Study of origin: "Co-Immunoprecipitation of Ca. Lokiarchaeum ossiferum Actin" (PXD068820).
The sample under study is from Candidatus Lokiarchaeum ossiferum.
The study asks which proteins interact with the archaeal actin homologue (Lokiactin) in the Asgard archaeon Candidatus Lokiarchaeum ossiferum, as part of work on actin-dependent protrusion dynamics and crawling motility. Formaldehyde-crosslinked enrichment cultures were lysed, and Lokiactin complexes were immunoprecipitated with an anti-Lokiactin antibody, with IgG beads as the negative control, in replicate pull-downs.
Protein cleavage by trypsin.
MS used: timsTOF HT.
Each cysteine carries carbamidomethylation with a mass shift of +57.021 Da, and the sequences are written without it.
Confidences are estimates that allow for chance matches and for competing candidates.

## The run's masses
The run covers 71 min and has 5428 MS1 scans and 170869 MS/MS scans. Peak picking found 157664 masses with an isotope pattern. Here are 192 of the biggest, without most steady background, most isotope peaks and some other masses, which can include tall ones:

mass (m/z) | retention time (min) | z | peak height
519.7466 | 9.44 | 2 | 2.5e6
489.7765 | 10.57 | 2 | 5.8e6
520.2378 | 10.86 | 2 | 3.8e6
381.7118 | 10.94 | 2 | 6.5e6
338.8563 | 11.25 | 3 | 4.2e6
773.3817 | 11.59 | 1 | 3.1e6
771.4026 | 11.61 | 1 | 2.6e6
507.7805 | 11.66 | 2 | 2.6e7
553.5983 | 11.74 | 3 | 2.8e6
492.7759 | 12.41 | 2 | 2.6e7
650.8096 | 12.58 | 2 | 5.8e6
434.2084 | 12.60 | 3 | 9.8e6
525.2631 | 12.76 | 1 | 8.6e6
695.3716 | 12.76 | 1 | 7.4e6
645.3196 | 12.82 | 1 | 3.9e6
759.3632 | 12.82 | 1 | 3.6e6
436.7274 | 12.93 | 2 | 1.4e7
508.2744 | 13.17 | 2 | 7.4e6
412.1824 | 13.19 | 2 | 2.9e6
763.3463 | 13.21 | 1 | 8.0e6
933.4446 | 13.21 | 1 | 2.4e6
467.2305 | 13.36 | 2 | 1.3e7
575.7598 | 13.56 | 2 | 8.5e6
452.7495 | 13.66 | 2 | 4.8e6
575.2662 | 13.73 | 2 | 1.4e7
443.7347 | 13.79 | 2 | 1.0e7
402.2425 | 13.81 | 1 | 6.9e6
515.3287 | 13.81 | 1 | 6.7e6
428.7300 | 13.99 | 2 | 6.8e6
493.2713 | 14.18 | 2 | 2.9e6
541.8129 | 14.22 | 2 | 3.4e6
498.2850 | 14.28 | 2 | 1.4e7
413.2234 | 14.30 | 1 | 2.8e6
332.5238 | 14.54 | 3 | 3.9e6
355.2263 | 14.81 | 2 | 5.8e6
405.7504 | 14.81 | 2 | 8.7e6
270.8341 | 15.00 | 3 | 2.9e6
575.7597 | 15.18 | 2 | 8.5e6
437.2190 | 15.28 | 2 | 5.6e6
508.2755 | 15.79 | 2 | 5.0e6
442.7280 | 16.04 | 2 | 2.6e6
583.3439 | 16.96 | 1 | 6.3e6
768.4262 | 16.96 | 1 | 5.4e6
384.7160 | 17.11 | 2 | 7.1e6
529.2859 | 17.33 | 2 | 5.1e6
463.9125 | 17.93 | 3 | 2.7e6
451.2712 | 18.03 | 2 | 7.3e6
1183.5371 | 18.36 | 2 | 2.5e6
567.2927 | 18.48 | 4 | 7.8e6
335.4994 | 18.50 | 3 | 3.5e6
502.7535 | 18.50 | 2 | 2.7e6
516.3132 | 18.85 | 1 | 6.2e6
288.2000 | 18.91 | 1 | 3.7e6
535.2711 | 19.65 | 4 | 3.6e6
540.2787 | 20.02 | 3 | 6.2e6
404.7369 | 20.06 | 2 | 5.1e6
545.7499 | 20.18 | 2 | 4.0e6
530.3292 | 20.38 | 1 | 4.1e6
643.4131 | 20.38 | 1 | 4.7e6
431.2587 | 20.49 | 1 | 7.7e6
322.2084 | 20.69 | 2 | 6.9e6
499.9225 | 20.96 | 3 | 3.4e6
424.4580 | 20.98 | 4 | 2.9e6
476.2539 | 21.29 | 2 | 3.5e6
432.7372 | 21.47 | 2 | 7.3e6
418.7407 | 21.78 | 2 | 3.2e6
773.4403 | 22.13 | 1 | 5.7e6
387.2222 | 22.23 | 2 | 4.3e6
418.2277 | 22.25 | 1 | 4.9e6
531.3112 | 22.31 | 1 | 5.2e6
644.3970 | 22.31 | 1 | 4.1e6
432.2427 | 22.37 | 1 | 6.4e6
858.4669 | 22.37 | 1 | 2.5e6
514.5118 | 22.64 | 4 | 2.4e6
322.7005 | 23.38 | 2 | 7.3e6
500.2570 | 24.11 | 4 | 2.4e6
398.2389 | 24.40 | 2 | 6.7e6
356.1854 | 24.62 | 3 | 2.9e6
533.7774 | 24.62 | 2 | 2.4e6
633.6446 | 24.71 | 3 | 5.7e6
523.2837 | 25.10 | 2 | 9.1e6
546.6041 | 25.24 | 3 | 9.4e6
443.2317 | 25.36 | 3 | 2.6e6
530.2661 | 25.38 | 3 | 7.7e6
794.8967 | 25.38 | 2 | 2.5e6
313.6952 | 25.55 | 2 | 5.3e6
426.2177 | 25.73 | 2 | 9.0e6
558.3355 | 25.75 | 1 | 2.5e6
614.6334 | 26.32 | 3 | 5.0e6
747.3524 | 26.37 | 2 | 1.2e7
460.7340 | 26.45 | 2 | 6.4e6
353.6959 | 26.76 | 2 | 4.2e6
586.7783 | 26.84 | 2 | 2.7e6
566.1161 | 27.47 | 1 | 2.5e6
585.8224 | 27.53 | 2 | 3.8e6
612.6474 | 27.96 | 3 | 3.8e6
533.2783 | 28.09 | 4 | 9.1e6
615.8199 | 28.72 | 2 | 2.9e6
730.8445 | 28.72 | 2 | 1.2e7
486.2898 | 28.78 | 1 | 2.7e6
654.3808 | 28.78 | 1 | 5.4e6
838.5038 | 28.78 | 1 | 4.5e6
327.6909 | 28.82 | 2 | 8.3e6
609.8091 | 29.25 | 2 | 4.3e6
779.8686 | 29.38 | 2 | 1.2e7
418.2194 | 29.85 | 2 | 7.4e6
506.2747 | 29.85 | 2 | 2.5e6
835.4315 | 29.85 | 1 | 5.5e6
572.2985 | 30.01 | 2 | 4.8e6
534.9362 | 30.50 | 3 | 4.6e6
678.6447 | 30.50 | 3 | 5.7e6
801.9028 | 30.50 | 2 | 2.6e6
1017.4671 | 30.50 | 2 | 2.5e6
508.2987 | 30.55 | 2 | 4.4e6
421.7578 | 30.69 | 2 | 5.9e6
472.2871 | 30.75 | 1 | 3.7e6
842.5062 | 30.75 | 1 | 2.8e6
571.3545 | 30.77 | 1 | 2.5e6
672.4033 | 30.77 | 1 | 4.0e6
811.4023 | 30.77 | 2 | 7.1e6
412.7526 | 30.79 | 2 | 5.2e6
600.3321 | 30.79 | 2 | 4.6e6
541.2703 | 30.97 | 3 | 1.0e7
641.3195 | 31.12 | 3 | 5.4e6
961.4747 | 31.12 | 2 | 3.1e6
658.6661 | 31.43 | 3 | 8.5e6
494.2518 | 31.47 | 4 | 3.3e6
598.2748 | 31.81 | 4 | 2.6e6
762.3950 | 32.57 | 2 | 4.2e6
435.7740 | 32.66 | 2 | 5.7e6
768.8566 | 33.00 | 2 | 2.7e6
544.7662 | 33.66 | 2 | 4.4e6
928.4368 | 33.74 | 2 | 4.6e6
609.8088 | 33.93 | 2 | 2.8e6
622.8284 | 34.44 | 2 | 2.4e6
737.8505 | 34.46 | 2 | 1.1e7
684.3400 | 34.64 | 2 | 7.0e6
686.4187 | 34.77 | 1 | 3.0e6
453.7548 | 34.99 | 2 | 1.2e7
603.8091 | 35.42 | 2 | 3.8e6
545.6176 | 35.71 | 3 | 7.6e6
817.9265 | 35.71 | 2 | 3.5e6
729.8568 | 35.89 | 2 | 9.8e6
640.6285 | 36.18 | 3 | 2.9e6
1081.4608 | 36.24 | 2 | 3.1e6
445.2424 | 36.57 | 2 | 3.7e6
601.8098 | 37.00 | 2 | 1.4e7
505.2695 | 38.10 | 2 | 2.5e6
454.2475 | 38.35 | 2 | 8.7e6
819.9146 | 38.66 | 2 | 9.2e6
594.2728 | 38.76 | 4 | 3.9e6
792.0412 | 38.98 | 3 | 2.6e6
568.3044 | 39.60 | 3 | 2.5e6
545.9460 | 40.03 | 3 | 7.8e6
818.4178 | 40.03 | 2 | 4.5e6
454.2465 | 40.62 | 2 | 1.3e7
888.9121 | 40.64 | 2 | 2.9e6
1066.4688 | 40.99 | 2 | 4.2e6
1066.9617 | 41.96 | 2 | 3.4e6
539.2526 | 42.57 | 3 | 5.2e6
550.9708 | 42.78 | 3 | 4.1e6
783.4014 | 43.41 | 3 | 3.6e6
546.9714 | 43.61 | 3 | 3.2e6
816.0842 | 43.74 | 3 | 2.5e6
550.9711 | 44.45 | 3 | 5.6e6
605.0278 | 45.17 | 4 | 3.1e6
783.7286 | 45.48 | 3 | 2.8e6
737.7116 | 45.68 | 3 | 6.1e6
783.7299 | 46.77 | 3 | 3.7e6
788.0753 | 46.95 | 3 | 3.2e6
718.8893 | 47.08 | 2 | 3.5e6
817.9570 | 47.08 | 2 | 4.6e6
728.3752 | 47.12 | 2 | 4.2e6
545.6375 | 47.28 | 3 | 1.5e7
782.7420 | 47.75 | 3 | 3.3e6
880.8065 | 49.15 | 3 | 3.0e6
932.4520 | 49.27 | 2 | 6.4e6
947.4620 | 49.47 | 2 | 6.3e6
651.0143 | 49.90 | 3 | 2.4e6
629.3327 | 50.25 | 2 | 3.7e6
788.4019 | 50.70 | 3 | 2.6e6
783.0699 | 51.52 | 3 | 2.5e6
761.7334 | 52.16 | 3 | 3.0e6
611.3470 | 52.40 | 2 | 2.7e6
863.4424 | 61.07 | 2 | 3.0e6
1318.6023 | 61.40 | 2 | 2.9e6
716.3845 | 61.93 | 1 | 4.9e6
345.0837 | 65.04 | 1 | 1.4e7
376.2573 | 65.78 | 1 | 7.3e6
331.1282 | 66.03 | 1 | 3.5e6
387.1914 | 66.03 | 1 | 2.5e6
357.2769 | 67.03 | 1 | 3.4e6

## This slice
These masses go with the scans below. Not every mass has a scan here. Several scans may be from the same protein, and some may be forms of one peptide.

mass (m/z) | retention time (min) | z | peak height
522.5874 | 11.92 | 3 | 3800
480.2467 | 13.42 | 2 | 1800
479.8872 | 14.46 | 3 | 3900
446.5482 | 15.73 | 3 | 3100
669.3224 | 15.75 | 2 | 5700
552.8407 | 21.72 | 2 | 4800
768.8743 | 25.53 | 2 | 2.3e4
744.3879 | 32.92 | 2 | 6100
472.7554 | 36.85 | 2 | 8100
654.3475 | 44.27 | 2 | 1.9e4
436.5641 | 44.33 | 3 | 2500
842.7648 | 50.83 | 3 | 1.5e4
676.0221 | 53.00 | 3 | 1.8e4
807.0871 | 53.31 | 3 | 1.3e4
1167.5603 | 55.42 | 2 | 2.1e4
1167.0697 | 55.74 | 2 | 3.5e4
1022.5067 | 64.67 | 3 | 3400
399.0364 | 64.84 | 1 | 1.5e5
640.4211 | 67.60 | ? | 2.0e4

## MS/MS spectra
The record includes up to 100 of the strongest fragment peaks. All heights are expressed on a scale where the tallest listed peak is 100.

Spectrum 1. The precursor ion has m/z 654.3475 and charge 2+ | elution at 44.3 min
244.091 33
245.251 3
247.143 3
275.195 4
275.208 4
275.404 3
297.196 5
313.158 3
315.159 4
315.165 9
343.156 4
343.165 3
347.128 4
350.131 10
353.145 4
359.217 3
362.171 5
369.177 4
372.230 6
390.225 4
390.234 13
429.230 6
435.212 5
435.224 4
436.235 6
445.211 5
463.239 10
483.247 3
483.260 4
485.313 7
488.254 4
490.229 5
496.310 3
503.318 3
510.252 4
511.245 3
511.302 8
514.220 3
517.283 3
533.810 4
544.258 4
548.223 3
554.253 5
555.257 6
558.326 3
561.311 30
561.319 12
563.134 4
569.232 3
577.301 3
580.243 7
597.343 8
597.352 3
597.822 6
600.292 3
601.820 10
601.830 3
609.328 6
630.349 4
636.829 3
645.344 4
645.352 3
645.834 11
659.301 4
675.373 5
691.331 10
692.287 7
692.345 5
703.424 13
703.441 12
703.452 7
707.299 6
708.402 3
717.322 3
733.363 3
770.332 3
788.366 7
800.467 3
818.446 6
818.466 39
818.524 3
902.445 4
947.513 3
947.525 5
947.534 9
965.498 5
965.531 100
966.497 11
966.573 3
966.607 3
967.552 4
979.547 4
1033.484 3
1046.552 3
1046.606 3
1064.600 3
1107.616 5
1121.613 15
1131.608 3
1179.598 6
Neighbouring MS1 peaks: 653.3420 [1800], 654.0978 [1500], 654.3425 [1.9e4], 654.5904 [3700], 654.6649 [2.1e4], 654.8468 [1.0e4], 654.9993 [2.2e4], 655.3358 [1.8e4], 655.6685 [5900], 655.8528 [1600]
Best candidate: DAGVFDSIIDKK - very strong, 99%
Protein: Dihydromethanophenazine:CoB--CoM heterodisulfide reductase subunit D (NEF87_004857, A0ABY6HYH4)
Fragment matches: 275.208 y2; 390.234 y3; 503.318 y4; 703.441 y6; 818.466 y7; 965.531 y8; 1064.600 y9; 1121.613 y10; 561.311 y10++; 244.091 b3; 343.165 b4; 490.229 b5; 692.287 b7; 1033.484 b10; 372.230 y3-H2O; 485.313 y4-H2O; 947.525 y8-H2O; 315.165 a4; 645.344 parent-H2O++; 645.834 parent-NH3++; 247.143 internal VF; 362.171 internal VFD

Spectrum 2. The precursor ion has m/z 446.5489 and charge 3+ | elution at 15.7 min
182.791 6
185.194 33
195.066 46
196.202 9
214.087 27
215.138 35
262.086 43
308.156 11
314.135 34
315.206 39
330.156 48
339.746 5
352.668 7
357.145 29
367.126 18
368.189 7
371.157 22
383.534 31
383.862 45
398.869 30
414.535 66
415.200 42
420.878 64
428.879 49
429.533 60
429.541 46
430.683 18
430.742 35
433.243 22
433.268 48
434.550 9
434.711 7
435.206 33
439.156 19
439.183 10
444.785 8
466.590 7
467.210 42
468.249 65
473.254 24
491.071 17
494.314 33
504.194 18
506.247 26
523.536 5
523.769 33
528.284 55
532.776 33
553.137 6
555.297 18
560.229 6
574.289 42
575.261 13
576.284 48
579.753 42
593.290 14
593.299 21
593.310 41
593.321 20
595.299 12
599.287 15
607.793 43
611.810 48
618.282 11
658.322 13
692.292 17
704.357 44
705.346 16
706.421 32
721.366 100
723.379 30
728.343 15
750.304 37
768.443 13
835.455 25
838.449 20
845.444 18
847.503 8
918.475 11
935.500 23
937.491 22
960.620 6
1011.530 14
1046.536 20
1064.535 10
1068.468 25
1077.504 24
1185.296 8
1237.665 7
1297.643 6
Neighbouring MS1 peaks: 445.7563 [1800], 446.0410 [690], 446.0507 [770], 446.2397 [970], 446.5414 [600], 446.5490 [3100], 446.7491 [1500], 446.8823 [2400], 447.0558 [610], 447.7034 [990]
Best candidate: DGTETLQCTGKK - strong, 95%
Protein: Asparagine--tRNA ligase (NEF87_004514, A0ABY6I088)
Fragment matches: 593.310 y5; 721.366 y6; 935.500 y8; 468.249 y8++; 1064.535 y9; 532.776 y9++; 611.810 y11++; 504.194 b5; 315.206 y3-NH3; 576.284 y5-NH3; 918.475 y8-NH3; 1046.536 y9-H2O; 523.769 y9-H2O++; 574.289 y10-H2O++

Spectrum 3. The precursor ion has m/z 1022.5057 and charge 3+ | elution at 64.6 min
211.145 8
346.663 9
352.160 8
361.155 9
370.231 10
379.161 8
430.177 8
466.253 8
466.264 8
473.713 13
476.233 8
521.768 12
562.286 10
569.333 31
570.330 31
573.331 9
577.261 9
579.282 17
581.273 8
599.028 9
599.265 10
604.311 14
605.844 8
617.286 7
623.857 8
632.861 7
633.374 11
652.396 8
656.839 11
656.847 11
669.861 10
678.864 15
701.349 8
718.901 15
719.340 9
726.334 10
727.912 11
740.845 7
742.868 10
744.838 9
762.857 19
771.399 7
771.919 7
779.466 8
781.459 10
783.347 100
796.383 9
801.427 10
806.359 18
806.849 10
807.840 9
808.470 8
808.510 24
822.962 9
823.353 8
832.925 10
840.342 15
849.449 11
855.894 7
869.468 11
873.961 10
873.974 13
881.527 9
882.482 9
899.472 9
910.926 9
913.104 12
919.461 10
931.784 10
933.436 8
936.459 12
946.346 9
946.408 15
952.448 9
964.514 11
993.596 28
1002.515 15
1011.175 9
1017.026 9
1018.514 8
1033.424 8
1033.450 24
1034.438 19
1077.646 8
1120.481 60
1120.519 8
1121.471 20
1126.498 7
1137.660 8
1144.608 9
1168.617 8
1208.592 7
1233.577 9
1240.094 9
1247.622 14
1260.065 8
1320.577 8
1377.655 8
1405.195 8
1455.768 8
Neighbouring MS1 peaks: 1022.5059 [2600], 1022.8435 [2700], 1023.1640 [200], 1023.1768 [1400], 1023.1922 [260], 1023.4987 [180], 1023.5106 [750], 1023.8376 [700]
Best candidate: LVTPTPGLTLTCTVSGFSLSSYDM(+15.99)GW(+3.99)VR - very weak, 35%
Fragment matches: 783.347 y6; 946.408 y7; 473.713 y7++; 1033.450 y8; 1120.481 y9; 1233.577 y10; 617.286 y10++; 1320.577 y11; 762.857 y13++; 806.359 y14++; 855.894 y15++; 779.466 b8; 993.596 b10; 361.155 internal CTV; 379.161 internal SGFS; 466.264 internal PTPGL

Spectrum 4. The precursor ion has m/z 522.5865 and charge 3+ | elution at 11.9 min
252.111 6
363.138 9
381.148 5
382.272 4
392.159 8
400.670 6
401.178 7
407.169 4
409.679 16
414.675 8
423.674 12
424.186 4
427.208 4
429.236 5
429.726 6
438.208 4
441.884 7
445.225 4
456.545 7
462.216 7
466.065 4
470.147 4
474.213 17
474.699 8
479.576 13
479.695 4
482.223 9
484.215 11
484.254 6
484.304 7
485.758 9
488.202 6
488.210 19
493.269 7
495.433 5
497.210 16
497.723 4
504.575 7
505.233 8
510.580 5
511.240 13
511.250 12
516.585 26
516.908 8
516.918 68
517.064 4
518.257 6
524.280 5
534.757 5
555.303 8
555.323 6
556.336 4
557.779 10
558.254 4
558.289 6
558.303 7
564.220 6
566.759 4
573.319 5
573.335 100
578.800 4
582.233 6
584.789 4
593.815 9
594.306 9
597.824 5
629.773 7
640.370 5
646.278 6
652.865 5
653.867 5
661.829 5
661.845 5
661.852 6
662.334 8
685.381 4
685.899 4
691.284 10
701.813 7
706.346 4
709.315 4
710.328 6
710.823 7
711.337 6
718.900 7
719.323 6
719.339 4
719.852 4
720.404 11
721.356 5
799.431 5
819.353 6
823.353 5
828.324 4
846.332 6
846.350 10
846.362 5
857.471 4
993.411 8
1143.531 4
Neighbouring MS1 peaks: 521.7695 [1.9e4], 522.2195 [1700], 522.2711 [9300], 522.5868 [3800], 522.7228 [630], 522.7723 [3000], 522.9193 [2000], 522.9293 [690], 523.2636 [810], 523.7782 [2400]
Best candidate: ENHAEQHFPSNKK - very strong, 99%
Protein: Dihydromethanophenazine:CoB--CoM heterodisulfide reductase subunit D (NEF87_004857, A0ABY6HYH4)
Fragment matches: 573.335 y5; 720.404 y6; 857.471 y7; 429.236 y7++; 493.269 y8++; 557.779 y9++; 661.829 y11++; 479.576 y12+++; 381.148 b3; 846.350 b7; 423.674 b7++; 993.411 b8; 497.210 b8++; 646.278 b11++; 710.328 b12++; 555.323 y5-H2O; 484.254 y8-H2O++; 584.789 y10-NH3++; 363.138 b3-H2O; 691.284 b6-H2O; 828.324 b7-H2O; 414.675 b7-H2O++; 488.210 b8-H2O++; 701.813 b12-NH3++; 516.585 parent-H2O+++; 516.908 parent-NH3+++; 662.334 y11++ iso1; 710.823 b12++ iso1

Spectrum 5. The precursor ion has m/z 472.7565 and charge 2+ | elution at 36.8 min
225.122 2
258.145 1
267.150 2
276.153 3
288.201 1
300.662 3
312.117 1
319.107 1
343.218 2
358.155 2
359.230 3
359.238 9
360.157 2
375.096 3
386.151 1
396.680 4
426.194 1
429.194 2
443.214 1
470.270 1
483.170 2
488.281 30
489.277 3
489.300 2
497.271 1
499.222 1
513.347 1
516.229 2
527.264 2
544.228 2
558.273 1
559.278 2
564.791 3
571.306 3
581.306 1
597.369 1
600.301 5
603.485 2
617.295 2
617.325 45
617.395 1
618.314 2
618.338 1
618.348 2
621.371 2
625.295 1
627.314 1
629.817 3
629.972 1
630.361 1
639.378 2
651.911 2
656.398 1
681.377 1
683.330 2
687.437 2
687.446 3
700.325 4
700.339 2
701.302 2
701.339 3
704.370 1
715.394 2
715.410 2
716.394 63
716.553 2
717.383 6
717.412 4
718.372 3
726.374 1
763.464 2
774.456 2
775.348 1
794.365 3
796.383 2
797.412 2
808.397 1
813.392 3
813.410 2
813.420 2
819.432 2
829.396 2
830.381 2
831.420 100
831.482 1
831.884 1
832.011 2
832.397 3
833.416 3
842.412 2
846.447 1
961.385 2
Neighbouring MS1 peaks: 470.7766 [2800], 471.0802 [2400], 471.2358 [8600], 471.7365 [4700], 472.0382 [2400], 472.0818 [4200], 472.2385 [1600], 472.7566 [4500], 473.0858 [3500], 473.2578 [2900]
Best candidate: IDVEEALR - very strong, 99%
Protein: Dihydromethanophenazine:CoB--CoM heterodisulfide reductase subunit D (NEF87_004857, A0ABY6HYH4)
Fragment matches: 288.201 y2; 359.238 y3; 488.281 y4; 617.325 y5; 716.394 y6; 831.420 y7; 470.270 y4-H2O; 600.301 y5-NH3; 813.410 y7-H2O; 443.214 internal EEAL

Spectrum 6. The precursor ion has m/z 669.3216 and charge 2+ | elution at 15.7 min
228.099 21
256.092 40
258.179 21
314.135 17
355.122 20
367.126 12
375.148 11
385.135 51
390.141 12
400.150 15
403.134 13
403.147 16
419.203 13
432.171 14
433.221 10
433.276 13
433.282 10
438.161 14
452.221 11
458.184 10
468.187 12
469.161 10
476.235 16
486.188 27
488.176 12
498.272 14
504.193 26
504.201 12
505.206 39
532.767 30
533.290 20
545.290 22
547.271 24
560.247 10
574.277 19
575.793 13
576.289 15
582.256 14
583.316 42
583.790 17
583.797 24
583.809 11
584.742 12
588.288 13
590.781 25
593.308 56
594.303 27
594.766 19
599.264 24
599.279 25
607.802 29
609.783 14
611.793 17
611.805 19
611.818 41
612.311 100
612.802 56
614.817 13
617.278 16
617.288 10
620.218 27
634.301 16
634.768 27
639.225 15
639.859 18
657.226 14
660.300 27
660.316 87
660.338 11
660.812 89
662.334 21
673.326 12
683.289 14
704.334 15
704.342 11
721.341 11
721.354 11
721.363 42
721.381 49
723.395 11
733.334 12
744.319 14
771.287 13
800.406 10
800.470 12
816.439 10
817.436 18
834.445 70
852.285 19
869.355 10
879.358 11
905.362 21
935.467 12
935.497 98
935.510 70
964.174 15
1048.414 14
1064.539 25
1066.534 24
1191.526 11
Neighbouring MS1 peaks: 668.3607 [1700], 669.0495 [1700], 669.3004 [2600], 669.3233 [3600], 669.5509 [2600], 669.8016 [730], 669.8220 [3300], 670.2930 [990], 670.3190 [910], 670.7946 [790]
Same neutral mass as scan 2, in a different charge state and at about the same time. Shared peaks include scan 2's b5, y5, y6, y8, y9, y9++ and y11++.
Best candidate: DGTETLQCTGKK - very strong, 99%
Protein: Asparagine--tRNA ligase (NEF87_004514, A0ABY6I088)
Fragment matches: 433.276 y4; 593.308 y5; 721.363 y6; 834.445 y7; 935.497 y8; 1064.539 y9; 532.767 y9++; 611.805 y11++; 403.147 b4; 504.193 b5; 617.278 b6; 905.362 b8; 1191.526 b11; 258.179 y2-NH3; 576.289 y5-NH3; 704.342 y6-NH3; 816.439 y7-H2O; 817.436 y7-NH3; 256.092 b3-H2O; 385.135 b4-H2O; 486.188 b5-H2O; 599.264 b6-H2O; 375.148 a4; 660.316 parent-H2O++; 660.812 parent-NH3++; 390.141 internal QCT

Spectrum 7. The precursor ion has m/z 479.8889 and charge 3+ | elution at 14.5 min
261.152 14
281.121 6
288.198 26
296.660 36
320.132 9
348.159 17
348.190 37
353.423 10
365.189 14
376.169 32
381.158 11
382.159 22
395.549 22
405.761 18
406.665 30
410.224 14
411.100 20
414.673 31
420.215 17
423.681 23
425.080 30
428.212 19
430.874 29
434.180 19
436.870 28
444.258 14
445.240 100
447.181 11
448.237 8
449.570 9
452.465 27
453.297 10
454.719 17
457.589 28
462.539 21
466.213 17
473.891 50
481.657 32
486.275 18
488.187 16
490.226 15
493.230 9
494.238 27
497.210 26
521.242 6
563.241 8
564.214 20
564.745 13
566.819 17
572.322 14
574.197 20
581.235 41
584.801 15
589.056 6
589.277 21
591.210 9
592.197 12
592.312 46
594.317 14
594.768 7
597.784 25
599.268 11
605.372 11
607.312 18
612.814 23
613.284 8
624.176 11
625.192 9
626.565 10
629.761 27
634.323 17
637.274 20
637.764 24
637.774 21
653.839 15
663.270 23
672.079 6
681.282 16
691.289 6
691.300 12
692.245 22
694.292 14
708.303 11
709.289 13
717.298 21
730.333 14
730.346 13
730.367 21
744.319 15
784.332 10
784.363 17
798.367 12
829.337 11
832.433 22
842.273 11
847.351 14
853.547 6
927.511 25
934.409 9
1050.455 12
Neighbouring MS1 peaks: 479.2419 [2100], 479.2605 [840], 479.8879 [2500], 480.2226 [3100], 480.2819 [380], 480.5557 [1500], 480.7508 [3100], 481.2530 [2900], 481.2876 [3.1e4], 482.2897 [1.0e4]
Compared with scan 4, the neutral mass is about 128.09 Da lighter. Shared peaks include scan 4's b3, b7++ and b8++. Shifted by that mass, divided by the ion's charge: scan 4's y5 to 445.240 (y4 here), y6 to 592.312 (y5 here), y7++ to 365.189 (y6++ here), y11++ to 597.784 (y10++ here).
Best candidate: ENHAEQHFPSNK - very strong, 99%
Protein: Dihydromethanophenazine:CoB--CoM heterodisulfide reductase subunit D (NEF87_004857, A0ABY6HYH4)
Fragment matches: 261.152 y2; 348.190 y3; 445.240 y4; 592.312 y5; 296.660 y5++; 365.189 y6++; 597.784 y10++; 381.158 b3; 581.235 b5; 709.289 b6; 423.681 b7++; 497.210 b8++; 428.212 y4-NH3; 420.215 y7-H2O++; 589.277 y10-NH3++; 434.180 b4-H2O; 564.214 b5-NH3; 691.289 b6-H2O; 829.337 b7-NH3; 414.673 b7-H2O++; 637.274 b11-H2O++; 637.764 b11-NH3++; 473.891 parent-H2O+++; 637.774 b11-H2O++ iso1

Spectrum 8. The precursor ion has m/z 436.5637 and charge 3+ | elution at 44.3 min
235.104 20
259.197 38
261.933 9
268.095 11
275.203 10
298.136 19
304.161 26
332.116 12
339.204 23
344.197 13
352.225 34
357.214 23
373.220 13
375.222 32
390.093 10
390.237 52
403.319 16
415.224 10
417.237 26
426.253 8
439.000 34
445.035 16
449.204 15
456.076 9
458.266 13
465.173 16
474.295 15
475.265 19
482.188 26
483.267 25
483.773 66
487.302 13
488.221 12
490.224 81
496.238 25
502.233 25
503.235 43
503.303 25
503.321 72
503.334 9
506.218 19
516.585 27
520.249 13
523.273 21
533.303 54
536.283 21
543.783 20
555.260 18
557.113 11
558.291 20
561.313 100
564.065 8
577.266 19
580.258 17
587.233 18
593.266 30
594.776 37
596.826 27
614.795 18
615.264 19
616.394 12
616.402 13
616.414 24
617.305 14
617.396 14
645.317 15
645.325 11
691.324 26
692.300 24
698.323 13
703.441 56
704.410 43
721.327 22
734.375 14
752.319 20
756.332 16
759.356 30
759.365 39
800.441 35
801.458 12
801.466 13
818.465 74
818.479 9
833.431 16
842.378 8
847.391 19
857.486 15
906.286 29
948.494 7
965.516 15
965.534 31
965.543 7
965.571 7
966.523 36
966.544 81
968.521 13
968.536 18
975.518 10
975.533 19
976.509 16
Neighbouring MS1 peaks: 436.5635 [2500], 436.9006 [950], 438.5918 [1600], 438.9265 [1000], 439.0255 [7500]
The same neutral mass as scan 1, at another charge and at about the same time. Shared peaks include scan 1's b7, y2, y3, y4, y6, y7, y8 and y10++.
Best candidate: DAGVFDSIIDKK - very strong, 99%
Protein: Dihydromethanophenazine:CoB--CoM heterodisulfide reductase subunit D (NEF87_004857, A0ABY6HYH4)
Fragment matches: 275.203 y2; 390.237 y3; 503.321 y4; 616.402 y5; 703.441 y6; 352.225 y6++; 818.465 y7; 965.534 y8; 483.267 y8++; 561.313 y10++; 596.826 y11++; 490.224 b5; 692.300 b7; 800.441 y7-H2O; 948.494 y8-NH3; 357.214 internal IDK; 449.204 internal VFDS

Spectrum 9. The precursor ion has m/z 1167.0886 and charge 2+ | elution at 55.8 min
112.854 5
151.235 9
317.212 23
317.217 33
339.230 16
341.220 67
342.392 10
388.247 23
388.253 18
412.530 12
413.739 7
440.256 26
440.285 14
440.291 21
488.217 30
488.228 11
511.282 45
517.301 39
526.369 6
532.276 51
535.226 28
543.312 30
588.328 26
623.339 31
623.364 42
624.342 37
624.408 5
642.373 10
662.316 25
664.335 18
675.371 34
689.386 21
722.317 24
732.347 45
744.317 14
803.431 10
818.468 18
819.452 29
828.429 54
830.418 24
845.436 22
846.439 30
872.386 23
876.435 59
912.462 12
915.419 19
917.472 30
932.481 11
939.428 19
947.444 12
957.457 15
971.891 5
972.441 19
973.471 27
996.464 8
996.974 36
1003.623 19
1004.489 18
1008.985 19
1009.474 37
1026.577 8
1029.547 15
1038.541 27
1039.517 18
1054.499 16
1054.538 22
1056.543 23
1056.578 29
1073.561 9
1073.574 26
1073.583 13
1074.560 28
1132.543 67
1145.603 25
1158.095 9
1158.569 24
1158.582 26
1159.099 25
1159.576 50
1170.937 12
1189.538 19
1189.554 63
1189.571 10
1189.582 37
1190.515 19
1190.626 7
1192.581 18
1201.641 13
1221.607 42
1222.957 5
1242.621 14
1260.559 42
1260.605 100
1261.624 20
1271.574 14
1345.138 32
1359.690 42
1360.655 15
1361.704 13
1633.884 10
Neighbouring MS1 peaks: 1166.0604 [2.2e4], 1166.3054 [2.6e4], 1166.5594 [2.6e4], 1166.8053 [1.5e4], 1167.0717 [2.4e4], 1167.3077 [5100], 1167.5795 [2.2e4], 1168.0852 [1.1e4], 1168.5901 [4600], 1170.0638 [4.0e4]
Best candidate: NILVSNGFEVAGEAENTAEAVAK - very strong, 99%
Protein: Chemotaxis protein CheY (NEF87_000982, A0ABY6HP83)
Fragment matches: 317.217 y3; 388.253 y4; 517.301 y5; 588.328 y6; 689.386 y7; 803.431 y8; 932.481 y9; 1132.543 y11; 1189.571 y12; 1260.605 y13; 1359.690 y14; 947.444 y19++; 996.974 y20++; 341.220 b3; 440.285 b4; 845.436 b8; 1073.561 b10; 1201.641 b12; 623.339 b6-H2O; 624.342 b6-NH3; 828.429 b8-NH3; 957.457 b9-NH3; 1056.543 b10-NH3; 1158.095 parent-H2O++; 1158.569 parent-NH3++

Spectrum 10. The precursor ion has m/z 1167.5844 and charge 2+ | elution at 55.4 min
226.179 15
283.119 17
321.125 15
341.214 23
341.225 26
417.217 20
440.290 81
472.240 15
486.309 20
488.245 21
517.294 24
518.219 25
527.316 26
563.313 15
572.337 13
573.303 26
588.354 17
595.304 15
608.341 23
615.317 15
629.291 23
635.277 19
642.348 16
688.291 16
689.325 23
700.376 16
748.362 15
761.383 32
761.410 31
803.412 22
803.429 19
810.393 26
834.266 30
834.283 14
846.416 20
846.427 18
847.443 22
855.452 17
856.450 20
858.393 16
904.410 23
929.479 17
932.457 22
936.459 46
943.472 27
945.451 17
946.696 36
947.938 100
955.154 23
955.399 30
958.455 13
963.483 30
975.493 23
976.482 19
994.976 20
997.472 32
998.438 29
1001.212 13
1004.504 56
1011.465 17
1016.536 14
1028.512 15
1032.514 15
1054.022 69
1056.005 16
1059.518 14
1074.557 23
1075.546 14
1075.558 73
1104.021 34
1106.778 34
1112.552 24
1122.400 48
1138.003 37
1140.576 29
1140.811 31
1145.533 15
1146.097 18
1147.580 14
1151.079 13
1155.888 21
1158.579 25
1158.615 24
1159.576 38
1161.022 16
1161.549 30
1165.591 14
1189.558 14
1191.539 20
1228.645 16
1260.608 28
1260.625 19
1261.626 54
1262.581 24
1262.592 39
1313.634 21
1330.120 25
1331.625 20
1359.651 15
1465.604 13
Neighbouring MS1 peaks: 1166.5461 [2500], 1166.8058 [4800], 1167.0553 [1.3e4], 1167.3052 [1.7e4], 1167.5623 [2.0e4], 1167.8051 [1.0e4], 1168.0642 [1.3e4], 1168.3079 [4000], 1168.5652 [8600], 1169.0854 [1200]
Relative to scan 9, this peptide measures about 0.99 Da heavier. The peaks in common include that scan's b3, b4, y5, y8, y12 and y13. Moved by the same mass, divided by the ion's charge: scan 9's b8 to 846.427, b10 to 1074.557, y19++ to 947.938, y20++ to 997.472.
Best candidate: NILVSN(+0.98)GFEVAGEAENTAEAVAK - very strong, 98%
Protein: Chemotaxis protein CheY (NEF87_000982, A0ABY6HP83)
Fragment matches: 517.294 y5; 803.429 y8; 932.457 y9; 1189.558 y12; 1260.608 y13; 1359.651 y14; 904.410 y18++; 947.938 y19++; 997.472 y20++; 1054.022 y21++; 341.214 b3; 440.290 b4; 527.316 b5; 642.348 b6; 846.427 b8; 975.493 b9; 1074.557 b10; 1331.625 b13; 958.455 b9-NH3; 1313.634 b13-H2O; 1158.579 parent-H2O++

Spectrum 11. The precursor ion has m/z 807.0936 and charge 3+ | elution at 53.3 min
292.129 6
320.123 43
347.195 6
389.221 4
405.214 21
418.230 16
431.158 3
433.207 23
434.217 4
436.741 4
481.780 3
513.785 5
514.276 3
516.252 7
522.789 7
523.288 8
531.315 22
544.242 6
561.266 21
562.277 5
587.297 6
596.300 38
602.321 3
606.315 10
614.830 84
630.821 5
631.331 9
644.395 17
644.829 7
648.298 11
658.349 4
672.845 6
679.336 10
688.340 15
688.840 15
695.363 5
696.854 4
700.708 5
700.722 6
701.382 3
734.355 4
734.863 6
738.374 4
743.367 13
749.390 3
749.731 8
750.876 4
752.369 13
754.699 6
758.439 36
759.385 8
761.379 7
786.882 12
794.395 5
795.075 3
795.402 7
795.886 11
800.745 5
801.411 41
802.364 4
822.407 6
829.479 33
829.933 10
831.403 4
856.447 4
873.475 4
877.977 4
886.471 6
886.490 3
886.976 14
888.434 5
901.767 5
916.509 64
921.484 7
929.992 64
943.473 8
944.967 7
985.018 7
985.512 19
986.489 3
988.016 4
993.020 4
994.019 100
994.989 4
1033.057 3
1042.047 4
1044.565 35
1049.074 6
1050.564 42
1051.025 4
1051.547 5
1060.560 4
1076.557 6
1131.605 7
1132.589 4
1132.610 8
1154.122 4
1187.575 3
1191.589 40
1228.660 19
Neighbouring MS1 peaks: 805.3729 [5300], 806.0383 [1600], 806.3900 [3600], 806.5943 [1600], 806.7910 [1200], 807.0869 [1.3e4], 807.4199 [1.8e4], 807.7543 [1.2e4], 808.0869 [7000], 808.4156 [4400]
Best candidate: unknown

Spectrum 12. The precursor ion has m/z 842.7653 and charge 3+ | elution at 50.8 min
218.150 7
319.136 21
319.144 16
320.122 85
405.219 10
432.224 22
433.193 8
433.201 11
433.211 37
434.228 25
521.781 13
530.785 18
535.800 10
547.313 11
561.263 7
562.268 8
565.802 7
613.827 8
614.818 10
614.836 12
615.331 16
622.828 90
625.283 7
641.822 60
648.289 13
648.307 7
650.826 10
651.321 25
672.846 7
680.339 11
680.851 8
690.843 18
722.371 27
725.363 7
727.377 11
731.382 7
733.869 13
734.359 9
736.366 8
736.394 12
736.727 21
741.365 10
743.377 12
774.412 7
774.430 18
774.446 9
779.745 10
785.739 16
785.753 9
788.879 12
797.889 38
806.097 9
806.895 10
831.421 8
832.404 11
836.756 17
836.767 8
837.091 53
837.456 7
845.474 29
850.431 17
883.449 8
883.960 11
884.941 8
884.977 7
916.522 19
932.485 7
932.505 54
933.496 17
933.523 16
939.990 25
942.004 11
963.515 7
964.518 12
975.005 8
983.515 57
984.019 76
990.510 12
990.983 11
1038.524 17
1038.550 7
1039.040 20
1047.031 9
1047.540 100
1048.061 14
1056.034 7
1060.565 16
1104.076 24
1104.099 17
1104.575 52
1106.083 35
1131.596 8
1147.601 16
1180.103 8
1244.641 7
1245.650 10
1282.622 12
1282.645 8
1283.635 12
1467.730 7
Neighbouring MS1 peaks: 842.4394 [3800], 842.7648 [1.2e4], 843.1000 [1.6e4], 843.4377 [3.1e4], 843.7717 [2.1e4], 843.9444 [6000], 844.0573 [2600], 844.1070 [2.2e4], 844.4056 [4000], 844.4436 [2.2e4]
Best candidate: none found

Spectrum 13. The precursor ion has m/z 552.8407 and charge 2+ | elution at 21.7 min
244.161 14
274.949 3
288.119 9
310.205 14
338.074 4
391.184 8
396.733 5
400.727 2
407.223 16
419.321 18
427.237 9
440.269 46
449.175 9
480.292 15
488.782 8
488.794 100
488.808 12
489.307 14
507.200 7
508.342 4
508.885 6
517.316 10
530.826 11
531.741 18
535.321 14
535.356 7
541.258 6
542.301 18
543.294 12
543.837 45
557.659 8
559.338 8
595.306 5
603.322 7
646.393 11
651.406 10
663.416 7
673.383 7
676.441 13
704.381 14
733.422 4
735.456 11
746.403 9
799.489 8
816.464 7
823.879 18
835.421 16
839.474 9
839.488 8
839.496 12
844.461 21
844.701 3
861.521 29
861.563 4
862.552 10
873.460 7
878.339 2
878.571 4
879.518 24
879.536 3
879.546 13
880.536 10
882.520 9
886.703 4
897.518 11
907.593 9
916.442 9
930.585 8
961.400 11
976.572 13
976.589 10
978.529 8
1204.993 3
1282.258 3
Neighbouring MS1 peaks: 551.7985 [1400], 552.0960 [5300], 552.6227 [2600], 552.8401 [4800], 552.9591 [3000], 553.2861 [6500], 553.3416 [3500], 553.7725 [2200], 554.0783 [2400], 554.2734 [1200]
Best candidate: KPPLVQPTPK - strong, 90%
Protein: VIT family protein (NEF87_004132, A0ABY6HYA2)
Fragment matches: 244.161 y2; 879.536 y8; 440.269 y8++; 976.589 y9; 488.794 y9++; 535.356 b5; 663.416 b6; 861.521 b8; 646.393 b6-NH3; 543.837 parent-H2O++; 535.321 internal PPLVQ

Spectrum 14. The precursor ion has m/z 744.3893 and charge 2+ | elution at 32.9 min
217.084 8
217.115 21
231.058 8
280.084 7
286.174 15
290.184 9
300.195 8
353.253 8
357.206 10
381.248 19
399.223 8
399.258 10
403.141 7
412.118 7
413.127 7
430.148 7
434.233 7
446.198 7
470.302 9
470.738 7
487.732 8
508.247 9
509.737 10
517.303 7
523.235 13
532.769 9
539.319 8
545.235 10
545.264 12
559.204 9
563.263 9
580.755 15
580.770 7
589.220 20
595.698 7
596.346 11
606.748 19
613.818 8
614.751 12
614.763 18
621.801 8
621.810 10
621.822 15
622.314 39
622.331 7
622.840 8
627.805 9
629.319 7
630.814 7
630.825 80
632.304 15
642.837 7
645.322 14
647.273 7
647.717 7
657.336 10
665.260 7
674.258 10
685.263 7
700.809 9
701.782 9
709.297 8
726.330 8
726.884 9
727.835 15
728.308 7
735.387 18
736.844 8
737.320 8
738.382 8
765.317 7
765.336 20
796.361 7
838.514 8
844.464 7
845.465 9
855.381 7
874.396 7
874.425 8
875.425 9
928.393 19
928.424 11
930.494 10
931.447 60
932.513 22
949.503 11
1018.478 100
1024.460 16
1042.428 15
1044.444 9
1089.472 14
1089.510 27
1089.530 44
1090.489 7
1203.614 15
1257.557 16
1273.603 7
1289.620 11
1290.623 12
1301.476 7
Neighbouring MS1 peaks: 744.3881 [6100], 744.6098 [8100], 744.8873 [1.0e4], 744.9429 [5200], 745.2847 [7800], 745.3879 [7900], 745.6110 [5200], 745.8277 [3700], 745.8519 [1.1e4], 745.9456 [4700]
Best candidate: VVSIASGELNDNAAK - very strong, 99%
Protein: Serine--tRNA ligase (NEF87_002830, A0ABY6HSQ2)
Fragment matches: 632.304 y6; 874.425 y8; 931.447 y9; 1018.478 y10; 509.737 y10++; 1089.510 y11; 545.264 y11++; 1289.620 y13; 645.322 y13++; 286.174 b3; 399.258 b4; 470.302 b5; 381.248 b4-H2O; 539.319 b6-H2O; 596.346 b7-H2O; 735.387 parent-H2O++; 1290.623 y13 iso1

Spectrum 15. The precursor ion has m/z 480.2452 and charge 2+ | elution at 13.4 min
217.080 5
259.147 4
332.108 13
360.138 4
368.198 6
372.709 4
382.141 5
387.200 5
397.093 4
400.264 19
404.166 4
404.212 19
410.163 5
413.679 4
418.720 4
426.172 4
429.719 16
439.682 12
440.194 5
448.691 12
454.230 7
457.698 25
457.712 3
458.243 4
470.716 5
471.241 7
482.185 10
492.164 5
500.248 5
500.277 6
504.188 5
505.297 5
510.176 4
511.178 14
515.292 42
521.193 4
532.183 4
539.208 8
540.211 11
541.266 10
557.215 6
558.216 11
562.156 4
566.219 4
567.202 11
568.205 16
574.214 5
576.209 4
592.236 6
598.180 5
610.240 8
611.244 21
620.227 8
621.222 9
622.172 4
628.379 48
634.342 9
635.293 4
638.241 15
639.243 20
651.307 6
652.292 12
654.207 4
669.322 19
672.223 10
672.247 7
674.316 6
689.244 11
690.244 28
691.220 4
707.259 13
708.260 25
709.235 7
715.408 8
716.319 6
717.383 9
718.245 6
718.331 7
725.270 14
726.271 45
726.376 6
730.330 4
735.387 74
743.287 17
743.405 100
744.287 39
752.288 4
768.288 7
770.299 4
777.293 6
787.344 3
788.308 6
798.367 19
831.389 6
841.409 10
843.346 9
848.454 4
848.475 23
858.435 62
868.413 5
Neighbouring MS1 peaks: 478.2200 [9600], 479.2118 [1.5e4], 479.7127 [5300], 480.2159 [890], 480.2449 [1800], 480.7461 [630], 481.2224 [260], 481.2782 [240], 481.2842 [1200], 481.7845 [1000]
Best candidate: TDDLDRPK - very strong, 99%
Protein: VIT family protein (NEF87_004132, A0ABY6HYA2)
Fragment matches: 400.264 y3; 515.292 y4; 628.379 y5; 743.405 y6; 858.435 y7; 429.719 y7++; 217.080 b2; 332.108 b3; 716.319 b6; 726.376 y6-NH3; 841.409 y7-NH3; 471.241 parent-H2O++; 500.248 internal DLDR

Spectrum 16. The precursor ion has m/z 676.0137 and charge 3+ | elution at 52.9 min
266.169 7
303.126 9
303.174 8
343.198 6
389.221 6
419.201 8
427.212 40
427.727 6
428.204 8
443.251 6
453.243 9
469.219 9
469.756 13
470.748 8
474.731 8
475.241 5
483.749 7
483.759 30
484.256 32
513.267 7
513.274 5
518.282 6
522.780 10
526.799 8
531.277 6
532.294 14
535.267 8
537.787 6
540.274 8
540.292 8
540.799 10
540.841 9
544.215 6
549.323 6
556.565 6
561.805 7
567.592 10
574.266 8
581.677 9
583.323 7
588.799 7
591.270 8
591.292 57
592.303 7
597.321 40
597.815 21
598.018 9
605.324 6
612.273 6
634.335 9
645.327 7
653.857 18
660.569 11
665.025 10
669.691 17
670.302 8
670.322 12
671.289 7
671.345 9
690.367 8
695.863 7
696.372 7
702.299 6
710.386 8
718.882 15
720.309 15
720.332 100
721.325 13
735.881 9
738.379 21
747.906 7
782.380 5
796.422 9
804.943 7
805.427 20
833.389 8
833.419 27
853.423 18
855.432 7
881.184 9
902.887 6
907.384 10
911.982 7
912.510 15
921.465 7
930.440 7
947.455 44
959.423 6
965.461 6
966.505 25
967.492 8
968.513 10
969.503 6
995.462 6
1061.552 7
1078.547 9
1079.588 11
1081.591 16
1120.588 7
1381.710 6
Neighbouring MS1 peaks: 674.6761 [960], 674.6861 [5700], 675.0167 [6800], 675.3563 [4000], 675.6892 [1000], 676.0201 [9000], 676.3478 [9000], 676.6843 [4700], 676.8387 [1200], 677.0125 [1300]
Best candidate: ALGRDPQDLLNIEGPFDR - very strong, 99%
Protein: Asparagine--tRNA ligase (NEF87_004514, A0ABY6I088)
Fragment matches: 591.292 y5; 720.332 y6; 833.419 y7; 947.455 y8; 921.465 y16++; 513.274 b5; 738.379 b7; 853.423 b8; 427.212 b8++; 966.505 b9; 483.749 b9++; 1079.588 b10; 540.292 b10++; 597.321 b11++; 653.857 b12++; 419.201 y3-H2O; 574.266 y5-NH3; 930.440 y8-NH3; 969.503 y17-NH3++; 475.241 b9-NH3++; 588.799 b11-NH3++

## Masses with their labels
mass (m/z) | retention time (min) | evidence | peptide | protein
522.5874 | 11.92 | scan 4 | ENHAEQHFPSNKK | Dihydromethanophenazine:CoB--CoM heterodisulfide reductase subunit D (A0ABY6HYH4)
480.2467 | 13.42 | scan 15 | TDDLDRPK | VIT family protein (A0ABY6HYA2)
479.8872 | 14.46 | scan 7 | ENHAEQHFPSNK | Dihydromethanophenazine:CoB--CoM heterodisulfide reductase subunit D (A0ABY6HYH4)
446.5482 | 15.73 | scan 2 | DGTETLQCTGKK | Asparagine--tRNA ligase (A0ABY6I088)
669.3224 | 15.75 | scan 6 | DGTETLQCTGKK | Asparagine--tRNA ligase (A0ABY6I088)
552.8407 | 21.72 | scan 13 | KPPLVQPTPK | VIT family protein (A0ABY6HYA2)
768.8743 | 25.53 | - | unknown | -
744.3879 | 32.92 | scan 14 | VVSIASGELNDNAAK | Serine--tRNA ligase (A0ABY6HSQ2)
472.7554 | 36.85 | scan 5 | IDVEEALR | Dihydromethanophenazine:CoB--CoM heterodisulfide reductase subunit D (A0ABY6HYH4)
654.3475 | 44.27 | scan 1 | DAGVFDSIIDKK | Dihydromethanophenazine:CoB--CoM heterodisulfide reductase subunit D (A0ABY6HYH4)
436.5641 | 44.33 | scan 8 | DAGVFDSIIDKK | Dihydromethanophenazine:CoB--CoM heterodisulfide reductase subunit D (A0ABY6HYH4)
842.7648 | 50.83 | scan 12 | unknown | -
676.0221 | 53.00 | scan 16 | ALGRDPQDLLNIEGPFDR | Asparagine--tRNA ligase (A0ABY6I088)
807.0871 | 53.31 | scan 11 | unknown | -
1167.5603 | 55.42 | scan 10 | NILVSN(+0.98)GFEVAGEAENTAEAVAK | Chemotaxis protein CheY (A0ABY6HP83)
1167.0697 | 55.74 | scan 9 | NILVSNGFEVAGEAENTAEAVAK | Chemotaxis protein CheY (A0ABY6HP83)
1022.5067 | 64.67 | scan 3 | LVTPTPGLTLTCTVSGFSLSSYDM(+15.99)GW(+3.99)VR (only a guess) | -
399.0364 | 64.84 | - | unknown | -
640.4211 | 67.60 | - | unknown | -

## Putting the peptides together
- Scans 1, 4, 5, 7 and 8: 4 peptides of Dihydromethanophenazine:CoB--CoM heterodisulfide reductase subunit D (NEF87_004857, A0ABY6HYH4). These scans cover residues 162-173 and 447-467 of its 469 residues.
- Scans 2, 6 and 16: 2 peptides of Asparagine--tRNA ligase (NEF87_004514, A0ABY6I088). These scans cover residues 45-56 and 265-282 of its 433 residues.
- Scans 13 and 15: 2 peptides of VIT family protein (NEF87_004132, A0ABY6HYA2). These scans cover residues 117-124 and 181-190 of its 320 residues.